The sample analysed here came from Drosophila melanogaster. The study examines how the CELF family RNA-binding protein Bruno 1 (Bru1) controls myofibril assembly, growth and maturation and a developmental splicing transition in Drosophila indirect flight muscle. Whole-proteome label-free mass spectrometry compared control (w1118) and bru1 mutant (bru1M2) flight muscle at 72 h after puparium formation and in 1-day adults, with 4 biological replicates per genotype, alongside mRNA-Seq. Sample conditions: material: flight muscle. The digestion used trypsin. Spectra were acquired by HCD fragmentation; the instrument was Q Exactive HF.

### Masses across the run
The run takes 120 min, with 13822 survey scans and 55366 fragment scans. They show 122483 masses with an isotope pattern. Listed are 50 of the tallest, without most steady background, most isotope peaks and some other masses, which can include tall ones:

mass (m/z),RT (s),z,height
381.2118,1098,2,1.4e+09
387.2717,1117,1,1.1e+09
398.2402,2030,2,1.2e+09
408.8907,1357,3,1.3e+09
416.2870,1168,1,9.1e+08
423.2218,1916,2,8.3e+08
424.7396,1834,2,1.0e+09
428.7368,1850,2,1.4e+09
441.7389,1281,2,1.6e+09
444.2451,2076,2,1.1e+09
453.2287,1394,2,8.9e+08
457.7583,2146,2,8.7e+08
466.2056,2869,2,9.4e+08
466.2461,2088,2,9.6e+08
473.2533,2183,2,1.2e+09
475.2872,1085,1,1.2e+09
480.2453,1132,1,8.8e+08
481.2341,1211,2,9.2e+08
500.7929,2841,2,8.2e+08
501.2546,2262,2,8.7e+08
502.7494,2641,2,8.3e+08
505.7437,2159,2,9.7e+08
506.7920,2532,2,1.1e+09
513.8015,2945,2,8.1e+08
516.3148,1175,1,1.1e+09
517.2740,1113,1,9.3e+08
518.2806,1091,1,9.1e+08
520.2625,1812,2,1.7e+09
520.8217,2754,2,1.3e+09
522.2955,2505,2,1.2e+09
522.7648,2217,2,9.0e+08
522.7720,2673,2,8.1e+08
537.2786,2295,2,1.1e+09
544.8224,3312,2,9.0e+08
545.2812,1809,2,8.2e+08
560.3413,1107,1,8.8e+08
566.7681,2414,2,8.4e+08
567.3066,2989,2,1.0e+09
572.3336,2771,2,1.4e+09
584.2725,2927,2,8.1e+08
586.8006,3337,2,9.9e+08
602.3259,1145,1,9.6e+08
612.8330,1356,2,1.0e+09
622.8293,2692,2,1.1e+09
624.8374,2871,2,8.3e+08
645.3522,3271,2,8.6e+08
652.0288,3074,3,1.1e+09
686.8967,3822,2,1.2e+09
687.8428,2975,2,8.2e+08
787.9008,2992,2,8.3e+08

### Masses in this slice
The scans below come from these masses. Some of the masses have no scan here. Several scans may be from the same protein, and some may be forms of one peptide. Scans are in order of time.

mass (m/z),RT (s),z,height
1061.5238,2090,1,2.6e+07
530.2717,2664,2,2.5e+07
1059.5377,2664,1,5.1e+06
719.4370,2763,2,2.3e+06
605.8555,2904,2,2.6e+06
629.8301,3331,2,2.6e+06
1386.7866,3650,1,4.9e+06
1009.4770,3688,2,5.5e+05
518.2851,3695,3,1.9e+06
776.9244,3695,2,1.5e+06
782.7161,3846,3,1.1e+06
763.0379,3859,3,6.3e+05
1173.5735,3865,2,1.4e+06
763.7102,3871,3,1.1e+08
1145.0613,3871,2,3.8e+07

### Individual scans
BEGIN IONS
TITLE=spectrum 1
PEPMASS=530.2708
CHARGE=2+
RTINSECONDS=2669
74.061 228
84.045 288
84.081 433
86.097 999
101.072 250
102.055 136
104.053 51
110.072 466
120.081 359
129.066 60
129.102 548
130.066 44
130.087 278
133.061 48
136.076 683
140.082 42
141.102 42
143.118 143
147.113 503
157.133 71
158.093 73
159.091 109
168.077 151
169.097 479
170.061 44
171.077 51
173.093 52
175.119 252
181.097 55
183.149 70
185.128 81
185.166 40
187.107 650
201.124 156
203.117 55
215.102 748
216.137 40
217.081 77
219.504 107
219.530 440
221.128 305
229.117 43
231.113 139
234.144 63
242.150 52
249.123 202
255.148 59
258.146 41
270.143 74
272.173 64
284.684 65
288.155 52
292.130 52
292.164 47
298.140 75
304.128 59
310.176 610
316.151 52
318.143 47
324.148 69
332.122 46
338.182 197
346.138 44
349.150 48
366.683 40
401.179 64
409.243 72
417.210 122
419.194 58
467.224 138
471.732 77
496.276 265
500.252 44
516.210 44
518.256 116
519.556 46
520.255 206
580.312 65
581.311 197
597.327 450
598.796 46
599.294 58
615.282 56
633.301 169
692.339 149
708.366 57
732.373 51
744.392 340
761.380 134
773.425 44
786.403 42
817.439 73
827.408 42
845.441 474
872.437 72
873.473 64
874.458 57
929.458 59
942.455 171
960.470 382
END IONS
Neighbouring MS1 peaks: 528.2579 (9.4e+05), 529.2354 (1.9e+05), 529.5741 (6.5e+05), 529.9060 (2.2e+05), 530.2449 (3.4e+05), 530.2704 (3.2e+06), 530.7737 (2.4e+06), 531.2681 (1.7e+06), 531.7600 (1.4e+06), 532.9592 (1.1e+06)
Fragment assignments:
* 147.113 = y1
* 310.176 = y2
* 409.243 = y3
* 496.276 = y4
* 597.327 = y5
* 744.392 = y6
* 845.441 = y7
* 960.470 = y8
* 215.102 = b2
* 316.151 = b3
* 129.102 = y1-H2O
* 130.087 = y1-NH3
* 292.164 = y2-H2O
* 942.455 = y8-H2O
* 471.732 = y8-H2O^2
* 298.140 = b3-H2O
* 187.107 = a2
* 288.155 = a3
* 74.061 = imm. T
* 84.081 = imm. K-NH3
* 120.081 = imm. F
* 136.076 = imm. Y
Possible sequences:
1. VDTFTSVYK (almost certain)
Protein: Small ribosomal subunit protein eS7 (RpS7, Q9VA91)

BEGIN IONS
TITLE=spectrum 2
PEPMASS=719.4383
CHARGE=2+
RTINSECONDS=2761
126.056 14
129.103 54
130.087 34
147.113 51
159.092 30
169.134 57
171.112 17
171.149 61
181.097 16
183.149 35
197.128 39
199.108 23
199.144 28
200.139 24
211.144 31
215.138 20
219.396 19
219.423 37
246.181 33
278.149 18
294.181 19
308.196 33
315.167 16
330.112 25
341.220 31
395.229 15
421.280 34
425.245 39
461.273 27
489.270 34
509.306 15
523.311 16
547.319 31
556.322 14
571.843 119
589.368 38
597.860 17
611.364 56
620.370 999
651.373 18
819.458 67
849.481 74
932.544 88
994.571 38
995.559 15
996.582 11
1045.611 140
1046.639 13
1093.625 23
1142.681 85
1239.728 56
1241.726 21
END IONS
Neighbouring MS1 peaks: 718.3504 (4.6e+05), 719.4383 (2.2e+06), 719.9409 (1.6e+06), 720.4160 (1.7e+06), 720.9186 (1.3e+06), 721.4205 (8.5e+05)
Fragment assignments:
* 147.113 = y1
* 246.181 = y2
* 589.368 = y5
* 819.458 = y7
* 932.544 = y8
* 523.311 = y9^2
* 1142.681 = y10
* 571.843 = y10^2
* 1239.728 = y11
* 620.370 = y11^2
* 199.144 = b2
* 129.103 = y1-H2O
* 130.087 = y1-NH3
* 611.364 = y11-H2O^2
* 171.149 = a2
* 169.134 = internal-VP-CO
* 183.149 = internal-PI-CO
* 197.128 = internal-VP
* 211.144 = internal-PI
* 215.138 = internal-LT
* 294.181 = internal-VPP
* 308.196 = internal-PPI
* 421.280 = internal-PPIL
* 651.373 = internal-PPILTE
Possible sequences:
1. VVPPILTETGK[Carbamidomethyl]VK (more likely than not)
Protein: Probable citrate synthase, mitochondrial (Cs1, Q9W401), if the peptide is right

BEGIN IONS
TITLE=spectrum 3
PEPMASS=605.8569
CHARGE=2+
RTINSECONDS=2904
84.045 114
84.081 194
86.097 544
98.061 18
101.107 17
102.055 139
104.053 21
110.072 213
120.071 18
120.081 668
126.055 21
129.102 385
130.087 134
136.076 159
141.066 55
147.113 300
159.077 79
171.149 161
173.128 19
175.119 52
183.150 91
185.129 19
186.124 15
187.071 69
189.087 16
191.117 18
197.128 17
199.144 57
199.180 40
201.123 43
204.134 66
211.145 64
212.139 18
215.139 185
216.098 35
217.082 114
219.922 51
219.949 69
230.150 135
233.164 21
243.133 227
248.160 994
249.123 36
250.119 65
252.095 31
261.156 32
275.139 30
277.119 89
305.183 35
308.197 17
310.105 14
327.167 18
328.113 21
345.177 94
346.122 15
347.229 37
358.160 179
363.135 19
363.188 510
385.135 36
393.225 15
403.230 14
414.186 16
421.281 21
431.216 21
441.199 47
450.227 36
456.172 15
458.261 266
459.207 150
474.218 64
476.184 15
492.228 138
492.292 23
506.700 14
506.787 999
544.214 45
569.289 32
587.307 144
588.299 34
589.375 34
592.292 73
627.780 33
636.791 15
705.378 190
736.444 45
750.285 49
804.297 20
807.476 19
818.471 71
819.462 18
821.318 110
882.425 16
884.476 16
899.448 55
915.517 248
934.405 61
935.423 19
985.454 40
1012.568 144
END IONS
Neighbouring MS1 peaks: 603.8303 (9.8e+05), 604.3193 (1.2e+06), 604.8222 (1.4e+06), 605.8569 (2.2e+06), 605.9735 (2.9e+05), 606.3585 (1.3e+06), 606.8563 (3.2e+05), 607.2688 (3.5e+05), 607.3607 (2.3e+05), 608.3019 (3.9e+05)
Fragment assignments:
* 147.113 = y1
* 204.134 = y2
* 305.183 = y3
* 592.292 = y5
* 705.378 = y6
* 915.517 = y8
* 458.261 = y8^2
* 1012.568 = y9
* 506.787 = y9^2
* 199.144 = b2
* 129.102 = y1-H2O
* 130.087 = y1-NH3
* 186.124 = y2-H2O
* 474.218 = y4-NH3
* 171.149 = a2
* 308.197 = internal-PPI
* 421.281 = internal-PPIL
* 84.081 = imm. K-NH3
* 86.097 = imm. L/I
* 101.107 = imm. K
Possible sequences:
1. VVPPILTE[Carbamidomethyl]TGK (more likely than not)
Protein: Probable citrate synthase, mitochondrial (Cs1, Q9W401), if the peptide is right

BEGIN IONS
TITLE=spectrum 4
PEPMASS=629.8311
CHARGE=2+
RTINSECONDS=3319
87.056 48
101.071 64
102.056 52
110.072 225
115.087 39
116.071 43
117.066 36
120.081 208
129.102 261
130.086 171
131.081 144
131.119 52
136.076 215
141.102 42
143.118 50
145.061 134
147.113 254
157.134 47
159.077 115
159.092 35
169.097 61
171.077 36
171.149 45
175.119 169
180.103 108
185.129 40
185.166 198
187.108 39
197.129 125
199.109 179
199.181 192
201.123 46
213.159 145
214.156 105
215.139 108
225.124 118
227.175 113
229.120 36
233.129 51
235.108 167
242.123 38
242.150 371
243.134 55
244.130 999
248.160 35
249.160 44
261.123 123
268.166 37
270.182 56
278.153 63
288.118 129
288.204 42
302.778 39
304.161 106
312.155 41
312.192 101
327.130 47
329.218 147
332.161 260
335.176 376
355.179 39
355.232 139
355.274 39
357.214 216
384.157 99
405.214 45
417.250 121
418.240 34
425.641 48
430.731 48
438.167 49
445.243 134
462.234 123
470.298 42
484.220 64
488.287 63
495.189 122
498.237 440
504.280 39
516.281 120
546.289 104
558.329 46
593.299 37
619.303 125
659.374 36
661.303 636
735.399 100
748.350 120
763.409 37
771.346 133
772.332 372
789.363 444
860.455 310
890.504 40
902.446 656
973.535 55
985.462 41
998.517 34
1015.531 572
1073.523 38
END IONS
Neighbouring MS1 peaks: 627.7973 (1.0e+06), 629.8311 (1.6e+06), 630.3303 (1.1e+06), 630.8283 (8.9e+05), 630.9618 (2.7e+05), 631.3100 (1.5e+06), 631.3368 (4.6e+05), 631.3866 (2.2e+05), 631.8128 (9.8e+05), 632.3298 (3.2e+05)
Fragment assignments:
* 147.113 = y1
* 278.153 = y2
* 335.176 = y3
* 498.237 = y4
* 661.303 = y5
* 789.363 = y6
* 902.446 = y7
* 1015.531 = y8
* 145.061 = b2
* 244.130 = b3
* 357.214 = b4
* 470.298 = b5
* 129.102 = y1-H2O
* 130.086 = y1-NH3
* 772.332 = y6-NH3
* 117.066 = a2
* 329.218 = a4
* 185.166 = internal-VL-CO
* 199.181 = internal-LL-CO
* 213.159 = internal-VL
* 214.156 = internal-LQ-CO
* 227.175 = internal-LL
* 242.150 = internal-LQ
* 270.182 = internal-GVL
* 355.232 = internal-LLQ
* 384.157 = internal-YYG
* 405.214 = internal-LQY
* 101.071 = imm. Q
* 136.076 = imm. Y
Possible sequences:
1. SGVLLQYYGMK (almost certain)
Protein: Probable citrate synthase, mitochondrial (Cs1, Q9W401)

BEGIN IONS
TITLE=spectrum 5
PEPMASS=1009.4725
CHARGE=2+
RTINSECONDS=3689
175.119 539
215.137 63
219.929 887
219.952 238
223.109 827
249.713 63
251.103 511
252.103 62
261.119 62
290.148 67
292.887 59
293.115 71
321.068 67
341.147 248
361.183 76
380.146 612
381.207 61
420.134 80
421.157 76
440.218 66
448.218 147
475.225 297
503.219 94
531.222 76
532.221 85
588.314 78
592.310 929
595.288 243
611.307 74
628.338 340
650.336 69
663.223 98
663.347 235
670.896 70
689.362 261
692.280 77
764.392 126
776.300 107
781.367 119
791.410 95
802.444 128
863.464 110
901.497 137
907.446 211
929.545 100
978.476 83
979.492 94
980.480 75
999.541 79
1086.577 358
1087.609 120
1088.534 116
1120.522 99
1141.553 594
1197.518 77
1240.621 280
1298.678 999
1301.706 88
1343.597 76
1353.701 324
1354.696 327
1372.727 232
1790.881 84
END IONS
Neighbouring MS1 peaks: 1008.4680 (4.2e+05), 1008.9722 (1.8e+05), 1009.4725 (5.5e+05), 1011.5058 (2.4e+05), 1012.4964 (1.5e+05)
Fragment assignments: no assignments
Possible sequences: unidentified

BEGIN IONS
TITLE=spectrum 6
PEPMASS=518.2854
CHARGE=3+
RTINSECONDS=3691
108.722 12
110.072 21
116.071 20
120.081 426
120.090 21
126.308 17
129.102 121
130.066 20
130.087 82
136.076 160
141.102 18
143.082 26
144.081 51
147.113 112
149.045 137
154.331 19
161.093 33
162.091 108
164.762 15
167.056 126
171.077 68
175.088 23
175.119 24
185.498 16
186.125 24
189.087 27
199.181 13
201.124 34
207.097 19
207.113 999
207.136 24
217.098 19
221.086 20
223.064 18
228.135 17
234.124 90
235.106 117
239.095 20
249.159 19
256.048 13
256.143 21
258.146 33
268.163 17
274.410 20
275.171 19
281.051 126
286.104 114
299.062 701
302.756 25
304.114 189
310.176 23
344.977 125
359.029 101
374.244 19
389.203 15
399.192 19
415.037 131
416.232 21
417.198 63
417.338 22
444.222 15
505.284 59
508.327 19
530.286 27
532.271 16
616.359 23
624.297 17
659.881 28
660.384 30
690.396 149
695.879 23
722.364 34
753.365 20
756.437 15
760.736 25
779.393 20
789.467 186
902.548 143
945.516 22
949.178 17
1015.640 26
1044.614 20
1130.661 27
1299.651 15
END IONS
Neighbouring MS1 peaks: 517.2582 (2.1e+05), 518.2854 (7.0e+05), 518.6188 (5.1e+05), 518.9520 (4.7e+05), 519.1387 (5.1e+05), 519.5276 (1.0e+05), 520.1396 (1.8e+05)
Fragment assignments:
* 147.113 = y1
* 275.171 = y2
* 374.244 = y3
* 505.284 = y4
* 690.396 = y5
* 789.467 = y6
* 902.548 = y7
* 1015.640 = y8
* 508.327 = y8^2
* 1130.661 = y9
* 616.359 = y10^2
* 659.881 = y11^2
* 235.106 = b2
* 129.102 = y1-H2O
* 130.087 = y1-NH3
* 258.146 = y2-NH3
* 217.098 = b2-H2O
* 207.113 = a2
* 161.093 = internal-ST-CO
* 171.077 = internal-ST-H2O
* 189.087 = internal-ST
* 228.135 = internal-VQ
* 286.104 = internal-STD-H2O
* 304.114 = internal-STD
* 416.232 = internal-VK[Carbamidomethyl]M
* 417.198 = internal-STDL
* 120.081 = imm. F
* 660.384 = y11^2+i
Possible sequences:
1. SFSTDLLVK[Carbamidomethyl]MVQK (highly likely)
Protein: Probable citrate synthase, mitochondrial (Cs1, Q9W401)

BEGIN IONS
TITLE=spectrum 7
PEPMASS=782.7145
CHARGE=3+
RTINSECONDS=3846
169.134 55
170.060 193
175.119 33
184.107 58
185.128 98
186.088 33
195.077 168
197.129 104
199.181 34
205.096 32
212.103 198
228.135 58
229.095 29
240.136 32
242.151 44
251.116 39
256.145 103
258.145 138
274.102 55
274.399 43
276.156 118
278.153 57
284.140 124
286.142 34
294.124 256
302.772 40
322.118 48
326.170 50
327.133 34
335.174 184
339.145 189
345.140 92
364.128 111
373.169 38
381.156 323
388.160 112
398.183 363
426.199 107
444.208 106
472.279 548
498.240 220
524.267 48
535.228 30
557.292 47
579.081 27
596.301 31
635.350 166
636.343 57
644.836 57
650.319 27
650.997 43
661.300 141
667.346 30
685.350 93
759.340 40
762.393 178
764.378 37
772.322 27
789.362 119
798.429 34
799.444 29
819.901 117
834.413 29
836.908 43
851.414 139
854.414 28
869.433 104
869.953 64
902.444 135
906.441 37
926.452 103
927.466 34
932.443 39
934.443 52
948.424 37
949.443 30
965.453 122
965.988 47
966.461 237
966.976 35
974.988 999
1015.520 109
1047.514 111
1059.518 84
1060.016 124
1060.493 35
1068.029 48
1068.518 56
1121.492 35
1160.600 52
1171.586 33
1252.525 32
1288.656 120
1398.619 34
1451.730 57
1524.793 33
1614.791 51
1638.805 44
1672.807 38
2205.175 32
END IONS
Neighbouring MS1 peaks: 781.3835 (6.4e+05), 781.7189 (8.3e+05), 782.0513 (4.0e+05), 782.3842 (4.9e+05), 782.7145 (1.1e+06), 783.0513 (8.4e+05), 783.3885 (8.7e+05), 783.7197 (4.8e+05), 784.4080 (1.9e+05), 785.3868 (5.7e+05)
Relative to scan 4, this peptide measures about 1087.47 Da heavier. Shared peaks include that scan's y2, y3, y4, y5, y6, y7 and y8.
Fragment assignments:
* 278.153 = y2
* 335.174 = y3
* 498.240 = y4
* 661.300 = y5
* 789.362 = y6
* 902.444 = y7
* 1015.520 = y8
* 762.393 = y13^2
* 1638.805 = y14
* 819.901 = y14^2
* 869.433 = y15^2
* 926.452 = y16^2
* 974.988 = y17^2
* 1068.029 = y18^2
* 212.103 = b2
* 398.183 = b3
* 772.322 = y6-NH3
* 965.988 = y17-H2O^2
* 966.461 = y17-NH3^2
* 1059.518 = y18-NH3^2
* 195.077 = b2-NH3
* 381.156 = b3-NH3
* 834.413 = b15-H2O^2
* 184.107 = a2
* 242.151 = internal-LQ
* 256.145 = internal-PW-CO
* 284.140 = internal-PW
* 286.142 = internal-VDA
* 327.133 = internal-YY
* 426.199 = internal-PNVD
* 1060.016 = y18-NH3^2+i
Possible sequences:
1. NPWPNVDAH[Carbamidomethyl]SGVLLQYYGMK (more likely than not)
Protein: Probable citrate synthase, mitochondrial (Cs1, Q9W401), if the peptide is right

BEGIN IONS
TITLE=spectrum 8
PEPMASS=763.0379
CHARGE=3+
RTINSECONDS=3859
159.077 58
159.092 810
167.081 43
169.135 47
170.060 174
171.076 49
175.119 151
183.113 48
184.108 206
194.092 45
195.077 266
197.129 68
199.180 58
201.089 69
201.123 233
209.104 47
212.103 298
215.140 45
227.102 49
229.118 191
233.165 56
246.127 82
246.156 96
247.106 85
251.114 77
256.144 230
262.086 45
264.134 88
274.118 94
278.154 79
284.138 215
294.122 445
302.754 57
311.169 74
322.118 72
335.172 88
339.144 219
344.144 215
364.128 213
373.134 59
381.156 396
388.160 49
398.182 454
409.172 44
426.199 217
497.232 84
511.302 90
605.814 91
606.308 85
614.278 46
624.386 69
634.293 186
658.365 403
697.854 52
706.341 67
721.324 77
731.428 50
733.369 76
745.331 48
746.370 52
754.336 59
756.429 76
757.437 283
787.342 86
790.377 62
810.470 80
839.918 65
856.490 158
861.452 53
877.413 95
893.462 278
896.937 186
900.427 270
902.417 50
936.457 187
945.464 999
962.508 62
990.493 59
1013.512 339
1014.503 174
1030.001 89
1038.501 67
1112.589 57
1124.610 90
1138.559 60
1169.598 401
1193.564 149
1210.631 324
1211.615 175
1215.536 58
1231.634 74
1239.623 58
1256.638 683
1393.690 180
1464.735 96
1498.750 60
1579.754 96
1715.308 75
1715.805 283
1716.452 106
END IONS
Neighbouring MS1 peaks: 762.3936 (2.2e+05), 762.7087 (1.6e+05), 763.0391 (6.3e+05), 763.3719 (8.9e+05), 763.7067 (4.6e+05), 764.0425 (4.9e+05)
Fragment assignments: no assignments
Possible sequences: none found

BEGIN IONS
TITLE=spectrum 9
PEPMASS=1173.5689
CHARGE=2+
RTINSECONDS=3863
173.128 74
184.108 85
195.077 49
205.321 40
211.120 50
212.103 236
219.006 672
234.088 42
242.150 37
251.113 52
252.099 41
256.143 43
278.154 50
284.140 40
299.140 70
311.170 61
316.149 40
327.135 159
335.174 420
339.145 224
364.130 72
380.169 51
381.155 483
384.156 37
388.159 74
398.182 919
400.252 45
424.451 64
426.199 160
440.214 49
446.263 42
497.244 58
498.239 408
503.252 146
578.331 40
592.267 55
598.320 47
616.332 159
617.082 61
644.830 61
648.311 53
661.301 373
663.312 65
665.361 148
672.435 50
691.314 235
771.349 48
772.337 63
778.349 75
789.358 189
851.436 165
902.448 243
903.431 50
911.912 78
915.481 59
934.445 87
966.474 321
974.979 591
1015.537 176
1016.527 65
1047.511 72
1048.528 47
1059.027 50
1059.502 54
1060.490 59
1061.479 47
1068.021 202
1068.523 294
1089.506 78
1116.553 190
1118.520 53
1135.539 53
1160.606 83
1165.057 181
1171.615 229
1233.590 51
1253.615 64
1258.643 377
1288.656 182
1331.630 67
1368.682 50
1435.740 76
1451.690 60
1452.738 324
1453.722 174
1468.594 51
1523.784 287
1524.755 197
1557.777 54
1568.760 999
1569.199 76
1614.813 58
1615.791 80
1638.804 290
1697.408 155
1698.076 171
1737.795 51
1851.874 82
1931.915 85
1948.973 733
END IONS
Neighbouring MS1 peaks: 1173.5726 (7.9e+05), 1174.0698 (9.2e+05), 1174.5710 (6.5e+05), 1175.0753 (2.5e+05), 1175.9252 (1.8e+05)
Compared with scan 4, this peptide measures about 1087.48 Da heavier. Shared peaks include that scan's y2, y3, y4, y5, y6, y7 and y8. Moved by the same mass: that scan's b3 to 1331.630 (b12 here), b5 to 1557.777 (b14 here).
Fragment assignments:
* 278.154 = y2
* 335.174 = y3
* 498.239 = y4
* 661.301 = y5
* 789.358 = y6
* 902.448 = y7
* 1015.537 = y8
* 1171.615 = y10
* 1258.643 = y11
* 1452.738 = y12
* 1523.784 = y13
* 1638.804 = y14
* 1851.874 = y16
* 1948.973 = y17
* 974.979 = y17^2
* 1068.021 = y18^2
* 1116.553 = y19^2
* 212.103 = b2
* 398.182 = b3
* 1331.630 = b12
* 1557.777 = b14
* 772.337 = y6-NH3
* 1931.915 = y17-NH3
* 966.474 = y17-NH3^2
* 1059.027 = y18-H2O^2
* 1059.502 = y18-NH3^2
* 195.077 = b2-NH3
* 380.169 = b3-H2O
* 381.155 = b3-NH3
* 691.314 = b6-NH3
* 184.108 = a2
* 1165.057 = precursor-NH3^2
* 242.150 = internal-LQ
* 256.143 = internal-PW-CO
* 284.140 = internal-PW
* 299.140 = internal-YY-CO
* 311.170 = internal-PNV
* 327.135 = internal-YY
* 384.156 = internal-YYG
* 426.199 = internal-PNVD
* 1068.523 = y18^2+i
Possible sequences:
1. NPWPNVDAH[Carbamidomethyl]SGVLLQYYGMK (more likely than not)
Protein: Probable citrate synthase, mitochondrial (Cs1, Q9W401), if the peptide is right

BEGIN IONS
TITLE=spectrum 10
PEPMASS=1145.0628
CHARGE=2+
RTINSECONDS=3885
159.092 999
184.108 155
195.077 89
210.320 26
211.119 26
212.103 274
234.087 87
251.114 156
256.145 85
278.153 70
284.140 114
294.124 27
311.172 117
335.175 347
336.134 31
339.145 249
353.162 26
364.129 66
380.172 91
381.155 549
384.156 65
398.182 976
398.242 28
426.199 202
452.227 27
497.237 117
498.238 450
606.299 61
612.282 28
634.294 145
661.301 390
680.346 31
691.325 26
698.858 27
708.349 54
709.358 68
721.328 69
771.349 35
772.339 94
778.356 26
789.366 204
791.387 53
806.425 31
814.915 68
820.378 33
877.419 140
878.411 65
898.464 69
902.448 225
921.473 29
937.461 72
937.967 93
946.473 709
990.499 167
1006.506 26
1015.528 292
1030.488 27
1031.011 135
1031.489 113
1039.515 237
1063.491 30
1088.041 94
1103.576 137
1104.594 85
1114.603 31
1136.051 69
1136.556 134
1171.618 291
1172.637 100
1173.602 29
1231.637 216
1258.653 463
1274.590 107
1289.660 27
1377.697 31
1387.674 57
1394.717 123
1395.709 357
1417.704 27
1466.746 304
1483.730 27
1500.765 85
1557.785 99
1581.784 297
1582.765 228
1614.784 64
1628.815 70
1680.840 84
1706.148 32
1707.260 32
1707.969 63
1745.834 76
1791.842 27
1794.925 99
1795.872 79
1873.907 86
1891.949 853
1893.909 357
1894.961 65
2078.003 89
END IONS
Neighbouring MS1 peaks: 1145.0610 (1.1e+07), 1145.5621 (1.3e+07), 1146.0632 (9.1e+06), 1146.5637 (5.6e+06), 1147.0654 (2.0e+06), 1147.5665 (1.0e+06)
Compared with scan 4, the neutral mass is about 1030.46 Da heavier. Recurring here: scan 4's y2, y3, y4, y5, y6, y7 and y8. Moved by the same mass: that scan's b3 to 1274.590 (b12 here), b4 to 1387.674 (b13 here), b5 to 1500.765 (b14 here).
Fragment assignments:
* 278.153 = y2
* 335.175 = y3
* 498.238 = y4
* 661.301 = y5
* 789.366 = y6
* 902.448 = y7
* 1015.528 = y8
* 1114.603 = y9
* 1171.618 = y10
* 1258.653 = y11
* 1395.709 = y12
* 1466.746 = y13
* 1581.784 = y14
* 791.387 = y14^2
* 1680.840 = y15
* 1891.949 = y17
* 946.473 = y17^2
* 2078.003 = y18
* 1039.515 = y18^2
* 1088.041 = y19^2
* 212.103 = b2
* 398.182 = b3
* 708.349 = b6
* 1274.590 = b12
* 1387.674 = b13
* 1500.765 = b14
* 1628.815 = b15
* 814.915 = b15^2
* 772.339 = y6-NH3
* 1377.697 = y12-H2O
* 937.461 = y17-H2O^2
* 937.967 = y17-NH3^2
* 1031.011 = y18-NH3^2
* 195.077 = b2-NH3
* 380.172 = b3-H2O
* 381.155 = b3-NH3
* 691.325 = b6-NH3
* 1483.730 = b14-NH3
* 1063.491 = b19-NH3^2
* 184.108 = a2
* 1136.051 = precursor-H2O^2
* 1136.556 = precursor-NH3^2
* 256.145 = internal-PW-CO
* 284.140 = internal-PW
* 311.172 = internal-PNV
* 384.156 = internal-YYG
* 426.199 = internal-PNVD
* 497.237 = internal-PNVDA
* 634.294 = internal-PNVDAH
* 159.092 = imm. W
Possible sequences:
1. NPWPNVDAHSGVLLQYYGMK (almost certain)
Protein: Probable citrate synthase, mitochondrial (Cs1, Q9W401)

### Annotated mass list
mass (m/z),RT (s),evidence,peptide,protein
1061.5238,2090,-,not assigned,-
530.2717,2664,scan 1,VDTFTSVYK,RpS7
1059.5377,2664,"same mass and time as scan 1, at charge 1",VDTFTSVYK,RpS7
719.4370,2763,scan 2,VVPPILTETGK[Carbamidomethyl]VK (uncertain),"Cs1, if the peptide is right"
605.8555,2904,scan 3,VVPPILTE[Carbamidomethyl]TGK (uncertain),"Cs1, if the peptide is right"
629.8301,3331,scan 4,SGVLLQYYGMK,Cs1
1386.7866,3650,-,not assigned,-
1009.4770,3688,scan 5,not assigned,-
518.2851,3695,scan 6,SFSTDLLVK[Carbamidomethyl]MVQK,Cs1
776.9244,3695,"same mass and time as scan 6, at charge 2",SFSTDLLVK[Carbamidomethyl]MVQK,Cs1
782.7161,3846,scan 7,NPWPNVDAH[Carbamidomethyl]SGVLLQYYGMK (uncertain),"Cs1, if the peptide is right"
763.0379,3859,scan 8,not assigned,-
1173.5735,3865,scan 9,NPWPNVDAH[Carbamidomethyl]SGVLLQYYGMK (uncertain),"Cs1, if the peptide is right"
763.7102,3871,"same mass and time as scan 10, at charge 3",NPWPNVDAHSGVLLQYYGMK,Cs1
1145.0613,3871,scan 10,NPWPNVDAHSGVLLQYYGMK,Cs1

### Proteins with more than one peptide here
- Scans 4, 6 and 10: 3 peptides of Probable citrate synthase, mitochondrial (Cs1, Q9W401). These scans cover residues 397-416 and 452-464 of its 464 residues. Scans 2, 3, 7 and 9 may belong here too.